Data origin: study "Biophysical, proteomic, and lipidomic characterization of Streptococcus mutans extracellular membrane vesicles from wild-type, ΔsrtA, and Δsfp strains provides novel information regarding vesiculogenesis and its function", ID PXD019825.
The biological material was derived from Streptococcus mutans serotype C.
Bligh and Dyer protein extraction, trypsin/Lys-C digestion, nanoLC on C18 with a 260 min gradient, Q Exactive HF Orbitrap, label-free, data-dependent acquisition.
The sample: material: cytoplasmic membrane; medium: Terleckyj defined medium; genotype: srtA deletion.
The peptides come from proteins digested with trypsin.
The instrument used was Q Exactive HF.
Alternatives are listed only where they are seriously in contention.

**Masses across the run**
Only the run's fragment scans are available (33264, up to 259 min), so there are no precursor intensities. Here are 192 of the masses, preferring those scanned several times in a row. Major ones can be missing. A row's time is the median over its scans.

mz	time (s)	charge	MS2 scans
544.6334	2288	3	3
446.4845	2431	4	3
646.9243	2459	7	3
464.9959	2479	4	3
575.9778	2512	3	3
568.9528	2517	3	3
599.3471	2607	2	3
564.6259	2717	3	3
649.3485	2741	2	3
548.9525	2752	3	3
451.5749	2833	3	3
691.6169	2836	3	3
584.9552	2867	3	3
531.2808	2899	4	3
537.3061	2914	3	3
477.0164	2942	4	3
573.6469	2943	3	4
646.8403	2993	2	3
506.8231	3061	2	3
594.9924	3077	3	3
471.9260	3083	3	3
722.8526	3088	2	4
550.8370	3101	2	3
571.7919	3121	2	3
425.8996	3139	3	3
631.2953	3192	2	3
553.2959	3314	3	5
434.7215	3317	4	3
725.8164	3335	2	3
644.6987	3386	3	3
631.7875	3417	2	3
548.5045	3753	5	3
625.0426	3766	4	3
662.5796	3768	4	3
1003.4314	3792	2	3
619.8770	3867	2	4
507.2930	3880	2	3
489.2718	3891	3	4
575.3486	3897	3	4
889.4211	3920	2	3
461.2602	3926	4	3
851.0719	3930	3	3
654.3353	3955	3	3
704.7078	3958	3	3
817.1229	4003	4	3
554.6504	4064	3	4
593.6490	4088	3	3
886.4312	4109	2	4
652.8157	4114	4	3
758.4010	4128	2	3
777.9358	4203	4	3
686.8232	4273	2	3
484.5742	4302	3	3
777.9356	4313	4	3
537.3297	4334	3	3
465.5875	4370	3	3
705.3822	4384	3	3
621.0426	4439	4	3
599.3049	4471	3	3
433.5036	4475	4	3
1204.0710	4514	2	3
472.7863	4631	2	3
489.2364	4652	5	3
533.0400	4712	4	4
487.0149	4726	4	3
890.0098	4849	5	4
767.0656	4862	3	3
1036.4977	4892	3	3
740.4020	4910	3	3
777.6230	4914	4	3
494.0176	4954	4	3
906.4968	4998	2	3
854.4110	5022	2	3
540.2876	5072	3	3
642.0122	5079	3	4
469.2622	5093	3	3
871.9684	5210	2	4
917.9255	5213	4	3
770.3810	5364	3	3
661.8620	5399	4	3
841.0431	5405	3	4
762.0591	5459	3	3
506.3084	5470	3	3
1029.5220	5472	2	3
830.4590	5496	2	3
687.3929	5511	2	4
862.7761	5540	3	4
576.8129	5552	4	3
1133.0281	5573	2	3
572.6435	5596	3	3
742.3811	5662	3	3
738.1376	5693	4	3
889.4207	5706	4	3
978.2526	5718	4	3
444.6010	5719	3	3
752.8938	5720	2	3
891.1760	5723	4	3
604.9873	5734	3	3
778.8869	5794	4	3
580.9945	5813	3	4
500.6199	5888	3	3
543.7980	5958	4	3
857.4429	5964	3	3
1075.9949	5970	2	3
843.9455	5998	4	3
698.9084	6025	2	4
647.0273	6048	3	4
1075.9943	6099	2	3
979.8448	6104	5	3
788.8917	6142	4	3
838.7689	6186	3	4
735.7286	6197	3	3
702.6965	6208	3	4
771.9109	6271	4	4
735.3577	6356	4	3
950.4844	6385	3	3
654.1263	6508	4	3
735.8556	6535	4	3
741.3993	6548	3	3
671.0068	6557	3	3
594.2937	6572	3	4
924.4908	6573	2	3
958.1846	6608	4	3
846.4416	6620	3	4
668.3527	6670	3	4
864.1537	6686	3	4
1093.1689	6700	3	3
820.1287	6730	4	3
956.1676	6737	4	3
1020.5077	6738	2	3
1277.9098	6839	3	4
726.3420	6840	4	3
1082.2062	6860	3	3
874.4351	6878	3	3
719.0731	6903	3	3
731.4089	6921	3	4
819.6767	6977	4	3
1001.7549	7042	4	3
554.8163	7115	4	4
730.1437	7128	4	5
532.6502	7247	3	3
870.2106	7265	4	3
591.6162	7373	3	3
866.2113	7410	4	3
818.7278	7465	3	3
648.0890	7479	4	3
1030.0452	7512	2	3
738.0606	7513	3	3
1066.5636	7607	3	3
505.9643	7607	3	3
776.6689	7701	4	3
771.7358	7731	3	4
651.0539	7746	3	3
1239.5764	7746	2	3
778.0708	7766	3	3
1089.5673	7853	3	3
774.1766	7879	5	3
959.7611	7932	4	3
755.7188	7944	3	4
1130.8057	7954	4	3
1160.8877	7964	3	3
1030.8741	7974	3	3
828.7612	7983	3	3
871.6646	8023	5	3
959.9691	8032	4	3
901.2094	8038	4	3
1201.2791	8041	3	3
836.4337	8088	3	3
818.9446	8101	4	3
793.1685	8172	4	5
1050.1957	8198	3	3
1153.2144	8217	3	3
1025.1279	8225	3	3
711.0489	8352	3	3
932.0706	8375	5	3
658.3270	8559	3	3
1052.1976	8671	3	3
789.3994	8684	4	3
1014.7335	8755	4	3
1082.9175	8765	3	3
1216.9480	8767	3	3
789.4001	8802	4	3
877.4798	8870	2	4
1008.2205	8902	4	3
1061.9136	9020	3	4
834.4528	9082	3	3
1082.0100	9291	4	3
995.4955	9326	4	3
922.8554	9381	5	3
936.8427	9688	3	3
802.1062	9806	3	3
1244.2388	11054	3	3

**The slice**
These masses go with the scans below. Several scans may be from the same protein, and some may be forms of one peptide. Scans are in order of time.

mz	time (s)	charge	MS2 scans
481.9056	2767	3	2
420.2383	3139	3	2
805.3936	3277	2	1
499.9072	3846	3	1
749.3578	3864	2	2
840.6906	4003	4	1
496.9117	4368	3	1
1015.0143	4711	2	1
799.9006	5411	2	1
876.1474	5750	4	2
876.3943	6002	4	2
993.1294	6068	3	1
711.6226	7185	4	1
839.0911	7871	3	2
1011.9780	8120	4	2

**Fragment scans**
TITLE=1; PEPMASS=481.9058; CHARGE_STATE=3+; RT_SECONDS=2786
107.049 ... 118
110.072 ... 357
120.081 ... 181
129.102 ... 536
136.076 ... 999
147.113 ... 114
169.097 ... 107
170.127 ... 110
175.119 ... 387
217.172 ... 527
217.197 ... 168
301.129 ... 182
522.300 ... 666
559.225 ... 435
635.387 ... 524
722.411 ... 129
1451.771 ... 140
Annotated peaks: {"imm. Y": 136.076, "y4": 522.300, "y5": 635.387, "b5": 559.225, "y1": 175.119, "imm. H": 110.072, "b2": 301.129}
Shortlist:
1) HYGSNYSIAYLR, secure, 99%

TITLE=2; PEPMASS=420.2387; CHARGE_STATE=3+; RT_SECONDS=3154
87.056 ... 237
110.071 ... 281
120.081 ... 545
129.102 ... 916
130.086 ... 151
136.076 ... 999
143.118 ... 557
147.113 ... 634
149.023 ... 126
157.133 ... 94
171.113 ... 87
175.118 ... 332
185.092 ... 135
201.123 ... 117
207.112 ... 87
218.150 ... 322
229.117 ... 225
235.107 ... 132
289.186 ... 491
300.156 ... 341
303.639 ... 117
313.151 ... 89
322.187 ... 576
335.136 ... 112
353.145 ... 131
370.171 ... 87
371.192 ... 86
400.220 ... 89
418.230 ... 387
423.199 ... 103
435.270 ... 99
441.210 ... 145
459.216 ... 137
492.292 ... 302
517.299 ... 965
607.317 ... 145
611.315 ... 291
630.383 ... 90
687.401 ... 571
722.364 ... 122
Annotated peaks: {"y5": 517.299, "y1-H2O": 129.102, "y1": 147.113, "y7": 687.401, "y3": 289.186, "y4": 418.230, "int VEA": 300.156, "y2": 218.150, "b7-H2O": 611.315, "y1-NH3": 130.086, "b5-H2O": 441.210, "b5": 459.216, "y2-NH3": 201.123, "y6": 630.383, "y4-H2O": 400.220, "b4-H2O": 370.171, "int VEAA": 371.192}
Shortlist:
1) QGTTALGIVEAAK, secure, 99%

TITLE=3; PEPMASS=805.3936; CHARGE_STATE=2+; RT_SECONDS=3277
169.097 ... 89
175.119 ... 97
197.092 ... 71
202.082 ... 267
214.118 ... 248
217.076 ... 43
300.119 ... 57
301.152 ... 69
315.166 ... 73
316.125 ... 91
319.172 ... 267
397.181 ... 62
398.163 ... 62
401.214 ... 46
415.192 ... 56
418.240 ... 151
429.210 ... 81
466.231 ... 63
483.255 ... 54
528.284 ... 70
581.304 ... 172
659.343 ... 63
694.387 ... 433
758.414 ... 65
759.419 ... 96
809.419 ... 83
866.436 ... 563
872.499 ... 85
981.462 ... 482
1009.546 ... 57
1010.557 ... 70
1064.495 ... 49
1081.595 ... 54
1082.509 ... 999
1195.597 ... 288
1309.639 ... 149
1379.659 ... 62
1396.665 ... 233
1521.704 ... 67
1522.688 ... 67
Annotated peaks: {"y10": 1082.509, "y8": 866.436, "y9": 981.462, "y6": 694.387, "y11": 1195.597, "int NS": 202.082, "y3": 319.172, "b2": 214.118, "y13": 1396.665, "y5": 581.304, "y4": 418.240, "y12": 1309.639, "y1": 175.119, "int NSN": 316.125, "y7": 809.419, "int NSNL": 429.210, "int SNL": 315.166, "b2-NH3": 197.092, "b3": 301.152, "b4-H2O": 397.181, "b4-NH3": 398.163, "b4": 415.192, "y10-H2O": 1064.495, "y4-NH3": 401.214}
Shortlist:
1) VNSNLTDGDLYVGSR, secure, 99%

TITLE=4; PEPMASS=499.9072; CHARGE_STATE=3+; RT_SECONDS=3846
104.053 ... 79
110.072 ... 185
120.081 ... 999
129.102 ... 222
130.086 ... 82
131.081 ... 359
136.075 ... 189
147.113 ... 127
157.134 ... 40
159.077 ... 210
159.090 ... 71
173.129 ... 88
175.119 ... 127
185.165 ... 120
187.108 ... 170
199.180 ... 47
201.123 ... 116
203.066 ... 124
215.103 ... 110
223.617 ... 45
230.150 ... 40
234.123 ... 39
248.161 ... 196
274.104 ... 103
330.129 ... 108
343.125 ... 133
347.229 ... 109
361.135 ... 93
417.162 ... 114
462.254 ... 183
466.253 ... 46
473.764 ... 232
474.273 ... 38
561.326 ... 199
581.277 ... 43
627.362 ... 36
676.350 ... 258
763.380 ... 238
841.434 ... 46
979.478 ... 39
Annotated peaks: {"imm. F": 120.081, "a2": 131.081, "y6": 676.350, "y7": 763.380, "y1-H2O": 129.102, "b2": 159.077, "y5": 561.326, "y2": 248.161, "y4": 462.254, "int DV-CO": 187.108, "b4-H2O": 343.125, "y1": 147.113, "int DS": 203.066, "int SI": 201.123, "int SDVD": 417.162, "int DV": 215.103, "y3": 347.229, "int DVD": 330.129, "b3": 274.104, "b4": 361.135, "int SI-CO": 173.129, "y1-NH3": 130.086, "y2-H2O": 230.150}
Shortlist:
1) SADSINFSDVDVTK, secure, 99%

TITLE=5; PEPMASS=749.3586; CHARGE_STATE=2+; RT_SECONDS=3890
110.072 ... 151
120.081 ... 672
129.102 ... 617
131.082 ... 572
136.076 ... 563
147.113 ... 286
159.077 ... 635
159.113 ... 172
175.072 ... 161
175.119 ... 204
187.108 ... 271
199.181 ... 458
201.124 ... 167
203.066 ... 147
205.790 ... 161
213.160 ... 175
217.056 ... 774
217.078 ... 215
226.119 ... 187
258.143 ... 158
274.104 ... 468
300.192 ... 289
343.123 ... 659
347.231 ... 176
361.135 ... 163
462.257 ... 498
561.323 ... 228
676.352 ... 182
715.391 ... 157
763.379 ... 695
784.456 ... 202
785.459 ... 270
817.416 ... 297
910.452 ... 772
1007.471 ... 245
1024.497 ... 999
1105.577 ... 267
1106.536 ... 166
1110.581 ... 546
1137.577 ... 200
The same neutral mass as scan 4, in a different charge state. Shared peaks include scan 4's b3, b4, y1, y3, y4, y5, y6 and y7.
Annotated peaks: {"y9": 1024.497, "y8": 910.452, "y7": 763.379, "imm. F": 120.081, "b4-H2O": 343.123, "b2": 159.077, "y1-H2O": 129.102, "a2": 131.082, "y4": 462.257, "b3": 274.104, "y1": 147.113, "y9-NH3": 1007.471, "y5": 561.323, "y10": 1137.577, "y6": 676.352, "y3": 347.231, "int SI": 201.124, "b4": 361.135, "int DS-CO": 175.072, "int DS": 203.066}
Shortlist:
1) SADSINFSDVDVTK, secure, 99%

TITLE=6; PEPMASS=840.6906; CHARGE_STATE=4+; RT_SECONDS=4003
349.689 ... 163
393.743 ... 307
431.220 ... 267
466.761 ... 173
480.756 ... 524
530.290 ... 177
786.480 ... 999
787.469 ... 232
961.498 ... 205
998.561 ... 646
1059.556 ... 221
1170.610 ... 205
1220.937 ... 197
Annotated peaks: {"y7": 786.480, "y9": 998.561, "b7^2+": 480.756, "y7^2+": 393.743, "b6^2+": 431.220, "b8": 1059.556, "y11": 1170.610, "b8^2+": 530.290, "b5^2+": 349.689}
Shortlist:
1) RLQHYYVVYGSQNNQLIIGDPDPSVKVTR, probable, 90%

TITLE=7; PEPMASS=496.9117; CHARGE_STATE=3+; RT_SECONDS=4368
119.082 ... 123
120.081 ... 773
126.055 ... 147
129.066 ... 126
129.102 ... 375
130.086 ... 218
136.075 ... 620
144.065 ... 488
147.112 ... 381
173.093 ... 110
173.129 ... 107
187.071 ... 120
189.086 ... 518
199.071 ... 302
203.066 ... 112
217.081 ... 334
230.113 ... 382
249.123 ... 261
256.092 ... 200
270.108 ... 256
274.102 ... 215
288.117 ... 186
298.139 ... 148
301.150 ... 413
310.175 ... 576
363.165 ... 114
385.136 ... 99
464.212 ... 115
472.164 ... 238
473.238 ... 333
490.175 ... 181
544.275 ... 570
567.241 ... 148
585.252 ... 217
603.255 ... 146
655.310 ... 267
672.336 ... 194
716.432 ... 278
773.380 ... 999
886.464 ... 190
Annotated peaks: {"y6": 773.380, "imm. Y": 136.075, "y2": 310.175, "y4": 544.275, "a2": 189.086, "int TQA": 301.150, "int TQ": 230.113, "y1": 147.112, "y1-H2O": 129.102, "b2": 217.081, "y3": 473.238, "b2-H2O": 199.071, "y5-NH3": 655.310, "b3-H2O": 270.108, "b5-H2O": 472.164, "y1-NH3": 130.086, "b6-H2O": 585.252, "int ADS": 274.102, "int ADS-H2O": 256.092, "y5": 672.336, "y7": 886.464, "b3": 288.117, "b5": 490.175, "b6": 603.255, "int AD": 187.071, "int TQAY": 464.212, "int QAY": 363.165, "int DS": 203.066, "int TA": 173.093, "b4-H2O": 385.136}
Shortlist:
1) DTADSLITQAYYK, secure, 99%

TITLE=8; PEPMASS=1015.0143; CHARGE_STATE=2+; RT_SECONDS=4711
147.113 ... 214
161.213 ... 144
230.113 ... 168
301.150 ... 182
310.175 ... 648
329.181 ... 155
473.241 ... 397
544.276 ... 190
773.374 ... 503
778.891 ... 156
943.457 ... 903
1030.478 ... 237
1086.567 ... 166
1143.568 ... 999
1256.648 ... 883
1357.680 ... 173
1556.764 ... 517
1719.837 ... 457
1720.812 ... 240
Against scan 7, this peptide measures about 540.30 Da heavier. Recurring here: scan 7's y1, y2, y3, y4 and y6. Moved by the same mass: that scan's b5 to 1030.478 (b10 here), b6 to 1143.568 (b11 here).
Annotated peaks: {"b11": 1143.568, "b9": 943.457, "b12": 1256.648, "y2": 310.175, "b15": 1556.764, "y6": 773.374, "b16": 1719.837, "y3": 473.241, "b10": 1030.478, "y1": 147.113, "y4": 544.276, "int TQA": 301.150, "b13": 1357.680, "int TQ": 230.113, "y9": 1086.567, "b15^2+": 778.891}
Shortlist:
1) GVLDRDTADSLITQAYYK, secure, 99%

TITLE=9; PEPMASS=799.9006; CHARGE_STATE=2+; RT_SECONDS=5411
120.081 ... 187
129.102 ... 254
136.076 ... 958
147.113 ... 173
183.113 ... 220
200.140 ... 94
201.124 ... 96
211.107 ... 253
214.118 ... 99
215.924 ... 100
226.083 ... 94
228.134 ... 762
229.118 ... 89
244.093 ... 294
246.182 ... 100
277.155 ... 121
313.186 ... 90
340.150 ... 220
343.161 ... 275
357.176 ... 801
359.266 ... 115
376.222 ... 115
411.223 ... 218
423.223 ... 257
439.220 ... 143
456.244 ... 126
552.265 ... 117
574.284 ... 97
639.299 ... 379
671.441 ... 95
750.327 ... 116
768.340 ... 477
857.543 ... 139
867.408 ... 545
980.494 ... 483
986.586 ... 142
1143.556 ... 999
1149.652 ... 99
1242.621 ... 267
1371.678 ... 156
Annotated peaks: {"y9": 1143.556, "imm. Y": 136.076, "b3": 357.176, "b2": 228.134, "y7": 867.408, "y8": 980.494, "y6": 768.340, "y5": 639.299, "int NE": 244.093, "int NEV": 343.161, "y10": 1242.621, "y3": 423.223, "y1-H2O": 129.102, "b2-NH3": 211.107, "b3-NH3": 340.150, "imm. F": 120.081, "y1": 147.113, "y11": 1371.678, "b4-NH3": 439.220, "b4": 456.244, "int YL": 277.155, "y4": 552.265, "y6-H2O": 750.327, "int VYL": 376.222, "int EV-CO": 201.124, "a2": 200.140, "int NE-H2O": 226.083, "int EV": 229.118}
Shortlist:
1) LNEVYLVESEFEK, secure, 99%

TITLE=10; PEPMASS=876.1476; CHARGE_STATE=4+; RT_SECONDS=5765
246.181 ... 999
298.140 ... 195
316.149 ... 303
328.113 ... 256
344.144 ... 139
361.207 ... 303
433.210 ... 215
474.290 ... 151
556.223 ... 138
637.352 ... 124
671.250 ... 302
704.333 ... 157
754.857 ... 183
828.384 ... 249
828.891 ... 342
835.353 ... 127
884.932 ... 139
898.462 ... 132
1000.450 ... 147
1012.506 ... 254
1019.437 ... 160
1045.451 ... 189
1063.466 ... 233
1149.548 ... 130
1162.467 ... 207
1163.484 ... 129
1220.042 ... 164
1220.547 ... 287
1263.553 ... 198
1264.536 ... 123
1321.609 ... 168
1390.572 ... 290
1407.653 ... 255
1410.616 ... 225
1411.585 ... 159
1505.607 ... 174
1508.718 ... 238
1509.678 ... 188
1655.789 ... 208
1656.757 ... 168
Annotated peaks: {"y2": 246.181, "y14^2+ isotope": 828.891, "y3": 361.207, "b3": 316.149, "int PDDLDD": 671.250, "b13": 1390.572, "y21^2+ isotope": 1220.547, "int PDD": 328.113, "y12": 1407.653, "y8": 1012.506, "y14^2+": 828.384, "y13": 1508.718, "b10": 1063.466, "y14": 1655.789, "b3-H2O": 298.140, "b10-H2O": 1045.451, "y13^2+": 754.857, "y21^2+": 1220.042, "y12^2+": 704.333, "y4": 474.290, "int DDL": 344.144, "y15^2+": 884.932, "int PDDLD": 556.223, "y7": 898.462, "y5": 637.352}
Shortlist:
1) LDSYASSHTTPDDLDDIFTSGNHNNFYLDVK, probable, 90%

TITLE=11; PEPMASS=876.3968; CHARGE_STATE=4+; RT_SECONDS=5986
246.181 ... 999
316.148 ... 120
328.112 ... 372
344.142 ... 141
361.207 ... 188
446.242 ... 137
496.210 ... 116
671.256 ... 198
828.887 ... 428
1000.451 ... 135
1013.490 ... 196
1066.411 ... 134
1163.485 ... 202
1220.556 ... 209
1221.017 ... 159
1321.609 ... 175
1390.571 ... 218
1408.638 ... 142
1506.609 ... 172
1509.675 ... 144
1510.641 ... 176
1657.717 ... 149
Annotated peaks: {"y2": 246.181, "y14^2+": 828.887, "int PDD": 328.112, "b13": 1390.571, "y21^2+": 1220.556, "y8": 1013.490, "y3": 361.207, "y11": 1321.609, "b27-NH3^2+": 1506.609, "y13": 1509.675, "y12": 1408.638, "int DDL": 344.142, "y17^2+": 1000.451, "b3": 316.148}
Shortlist:
1) LDSYASSHTTPDDLDDIFTSGNHN(deam)NFYLDVK, uncertain, 45%
2) LDSYASSHTTPDDLDDIFTSGNHNN(deam)FYLDVK, outside chance, 35%
Localization is not certain.

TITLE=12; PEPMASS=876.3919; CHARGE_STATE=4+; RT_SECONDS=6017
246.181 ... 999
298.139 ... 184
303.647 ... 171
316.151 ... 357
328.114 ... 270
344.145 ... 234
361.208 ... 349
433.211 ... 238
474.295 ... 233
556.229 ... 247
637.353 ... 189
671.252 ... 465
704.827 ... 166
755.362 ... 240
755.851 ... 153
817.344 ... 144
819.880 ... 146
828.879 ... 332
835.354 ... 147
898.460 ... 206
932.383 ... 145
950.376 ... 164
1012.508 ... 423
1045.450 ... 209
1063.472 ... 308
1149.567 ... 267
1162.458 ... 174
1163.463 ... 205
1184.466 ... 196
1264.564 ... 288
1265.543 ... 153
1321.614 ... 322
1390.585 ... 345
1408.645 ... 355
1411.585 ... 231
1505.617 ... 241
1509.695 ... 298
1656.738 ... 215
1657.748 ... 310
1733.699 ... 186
Relative to scan 10, the neutral mass is about 0.98 Da heavier. The peaks in common include scan 10's b10, b13, y2, y3, y4, y5, y7 and y8. Moved by the same mass, divided by the ion's charge: that scan's y12 to 1408.645, y12^2+ to 704.827, y13 to 1509.695, y13^2+ to 755.362, y14 to 1656.738.
Annotated peaks: {"y2": 246.181, "int PDDLDD": 671.252, "y8": 1012.508, "b3": 316.151, "y12": 1408.645, "y3": 361.208, "b13": 1390.585, "y14^2+": 828.879, "y11": 1321.614, "y14 isotope": 1657.748, "b10": 1063.472, "y13": 1509.695, "int PDD": 328.114, "y9": 1149.567, "y13^2+": 755.362, "int DDL": 344.145, "y4": 474.295, "y14": 1656.738, "b10-H2O": 1045.450, "y7": 898.460, "y5": 637.353, "b16": 1733.699, "b3-H2O": 298.139, "y12^2+": 704.827, "y14-H2O^2+": 819.880}
Shortlist:
1) LDSYASSHTTPDDLDDIFTSGN(deam)HNNFYLDVK, probable, 95%

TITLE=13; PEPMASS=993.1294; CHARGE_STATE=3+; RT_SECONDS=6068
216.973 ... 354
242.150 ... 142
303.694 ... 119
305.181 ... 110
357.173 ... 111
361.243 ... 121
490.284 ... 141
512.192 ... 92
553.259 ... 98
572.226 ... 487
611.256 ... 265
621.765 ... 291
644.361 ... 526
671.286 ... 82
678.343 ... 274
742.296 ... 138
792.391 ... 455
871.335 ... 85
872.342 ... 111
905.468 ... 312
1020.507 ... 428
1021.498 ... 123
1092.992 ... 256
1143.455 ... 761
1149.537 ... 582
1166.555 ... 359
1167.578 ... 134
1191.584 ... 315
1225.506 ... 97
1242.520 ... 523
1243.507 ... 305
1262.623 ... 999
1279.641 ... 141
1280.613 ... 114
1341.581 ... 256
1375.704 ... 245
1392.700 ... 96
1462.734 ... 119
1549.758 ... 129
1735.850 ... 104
Annotated peaks: {"y11": 1262.623, "b10": 1143.455, "y10": 1149.537, "b11": 1242.520, "b10^2+": 572.226, "y7": 792.391, "y9": 1020.507, "y8": 905.468, "b11^2+": 621.765, "y6": 678.343, "b5": 611.256, "b12": 1341.581, "y12": 1375.704, "y4": 490.284, "b6": 742.296, "y14": 1549.758, "y3": 361.243, "y13": 1462.734, "y16": 1735.850, "b11-NH3": 1225.506, "b4": 512.192, "b7": 871.335, "b12^2+": 671.286}
Shortlist:
1) MNHEVMESNAVVSSSIIEDINGMETIK, probable, 90%

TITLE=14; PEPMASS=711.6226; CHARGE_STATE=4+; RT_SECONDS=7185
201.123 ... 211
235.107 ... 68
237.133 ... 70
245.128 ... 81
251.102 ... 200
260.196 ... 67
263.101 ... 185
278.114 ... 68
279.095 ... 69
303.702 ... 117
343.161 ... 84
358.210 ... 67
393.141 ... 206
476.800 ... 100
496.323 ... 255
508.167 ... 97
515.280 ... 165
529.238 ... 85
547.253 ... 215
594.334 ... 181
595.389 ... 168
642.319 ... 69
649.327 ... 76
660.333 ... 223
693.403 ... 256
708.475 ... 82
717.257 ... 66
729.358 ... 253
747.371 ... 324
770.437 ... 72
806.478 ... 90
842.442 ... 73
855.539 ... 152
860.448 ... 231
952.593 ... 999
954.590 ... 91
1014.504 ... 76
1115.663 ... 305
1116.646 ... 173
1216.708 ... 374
Annotated peaks: {"y8": 952.593, "y10": 1216.708, "b7": 747.371, "y9": 1115.663, "int PFIVHV": 693.403, "y4": 496.323, "b7-H2O": 729.358, "b8": 860.448, "b2": 201.123, "int DYN": 393.141, "int DY-CO": 251.102, "int FD": 263.101, "int PFIVH": 594.334, "y5": 595.389, "b5": 515.280, "y7": 855.539, "y8^2+": 476.800, "int DYND": 508.167, "int NDL": 343.161, "y6": 708.475, "int PF": 245.128, "b8-H2O": 842.442, "int VH": 237.133, "int DY": 279.095, "int FD-CO": 235.107, "int YN": 278.114, "y2": 260.196, "int PFI": 358.210}
Shortlist:
1) SIKADMTLFDYNDLTYPFIVHVIK, secure, 99%

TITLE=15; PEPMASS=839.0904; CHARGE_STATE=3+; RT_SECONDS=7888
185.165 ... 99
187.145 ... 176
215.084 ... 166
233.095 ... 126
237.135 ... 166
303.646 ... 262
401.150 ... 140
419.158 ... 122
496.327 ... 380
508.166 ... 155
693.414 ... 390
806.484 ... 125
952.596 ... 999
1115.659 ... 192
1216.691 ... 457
Compared with scan 14, this peptide measures about 328.21 Da lighter. Recurring here: scan 14's y4, y8 and y9. Shifted by that mass: scan 14's b7 to 419.158 (b4 here).
Annotated peaks: {"y8": 952.596, "y4": 496.327, "y9": 1115.659, "int VH": 237.135, "int MT-H2O": 215.084, "int DYND": 508.166, "b4-H2O": 401.150, "int MT": 233.095, "b4": 419.158}
Shortlist:
1) ADMTLFDYNDLTYPFIVHVIK, probable, 90%

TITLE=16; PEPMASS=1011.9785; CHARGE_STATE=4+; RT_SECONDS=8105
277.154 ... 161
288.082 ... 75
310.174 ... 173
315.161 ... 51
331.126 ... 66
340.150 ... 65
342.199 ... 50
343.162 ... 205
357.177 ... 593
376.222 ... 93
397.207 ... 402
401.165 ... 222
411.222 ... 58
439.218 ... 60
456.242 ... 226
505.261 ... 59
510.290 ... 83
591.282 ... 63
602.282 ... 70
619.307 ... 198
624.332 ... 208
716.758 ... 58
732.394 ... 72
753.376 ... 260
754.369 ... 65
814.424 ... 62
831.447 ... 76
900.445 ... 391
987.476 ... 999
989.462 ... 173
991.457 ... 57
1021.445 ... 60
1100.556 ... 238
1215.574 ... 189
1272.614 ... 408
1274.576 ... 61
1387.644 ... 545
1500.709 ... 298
Annotated peaks: {"y8": 987.476, "b3": 357.177, "y12": 1387.644, "y11": 1272.614, "y3": 397.207, "y7": 900.445, "y13": 1500.709, "y6": 753.376, "y9": 1100.556, "b4": 456.242, "int DGDL": 401.165, "y5": 624.332, "int NEV": 343.162, "b5": 619.307, "y10": 1215.574, "y2": 310.174, "y17^2+": 989.462, "int YL": 277.154, "int VYL": 376.222, "y4": 510.290, "b7": 831.447, "int DGD": 288.082, "b6": 732.394, "b5-NH3": 602.282, "int SEN": 331.126, "b3-NH3": 340.150, "b7-NH3": 814.424, "b4-NH3": 439.218, "int EVYL": 505.261, "int LVE": 342.199}
Shortlist:
1) LNEVYLVESEFEKDGDLSENSFLDGDISFENLSYK, secure, 99%

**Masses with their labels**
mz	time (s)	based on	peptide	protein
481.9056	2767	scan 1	HYGSNYSIAYLR	Peptide cleavage/export ABC transporter (A0AAX1K0V4)
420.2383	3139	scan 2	QGTTALGIVEAAK	Peptide cleavage/export ABC transporter (A0AAX1K0V4)
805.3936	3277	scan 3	VNSNLTDGDLYVGSR	TcaA 4th domain-containing protein (Q8DVI6)
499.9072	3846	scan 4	SADSINFSDVDVTK	TcaA 4th domain-containing protein (Q8DVI6)
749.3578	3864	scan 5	SADSINFSDVDVTK	TcaA 4th domain-containing protein (Q8DVI6)
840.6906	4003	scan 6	RLQHYYVVYGSQNNQLIIGDPDPSVKVTR	Peptide cleavage/export ABC transporter (A0AAX1K0V4)
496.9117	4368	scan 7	DTADSLITQAYYK	TcaA 4th domain-containing protein (Q8DVI6)
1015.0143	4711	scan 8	GVLDRDTADSLITQAYYK	TcaA 4th domain-containing protein (Q8DVI6)
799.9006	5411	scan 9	LNEVYLVESEFEK	Peptide cleavage/export ABC transporter (A0AAX1K0V4)
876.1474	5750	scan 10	LDSYASSHTTPDDLDDIFTSGNHNNFYLDVK	TcaA 4th domain-containing protein (Q8DVI6)
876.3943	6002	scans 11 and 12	LDSYASSHTTPDDLDDIFTSGN(deam)HNNFYLDVK	TcaA 4th domain-containing protein (Q8DVI6)
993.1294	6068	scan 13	MNHEVMESNAVVSSSIIEDINGMETIK	Peptide cleavage/export ABC transporter (A0AAX1K0V4)
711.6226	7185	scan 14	SIKADMTLFDYNDLTYPFIVHVIK	Peptide cleavage/export ABC transporter (A0AAX1K0V4)
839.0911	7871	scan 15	ADMTLFDYNDLTYPFIVHVIK	Peptide cleavage/export ABC transporter (A0AAX1K0V4)
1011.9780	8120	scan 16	LNEVYLVESEFEKDGDLSENSFLDGDISFENLSYK	Peptide cleavage/export ABC transporter (A0AAX1K0V4)

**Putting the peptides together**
- Scans 1, 2, 6, 9, 13, 14, 15 and 16: 8 peptides of Peptide cleavage/export ABC transporter (IGS65_006450, A0AAX1K0V4). These scans cover residues 72-83, 91-103, 111-134, 137-165, 376-402 and 502-536 of its 760 residues.
- Scans 3, 4, 5, 7, 8, 10 and 12: 5 peptides of TcaA 4th domain-containing protein (SMU_502, Q8DVI6). These scans cover residues 336-350, 407-455 and 469-482 of its 566 residues. Scan 11 may belong here too.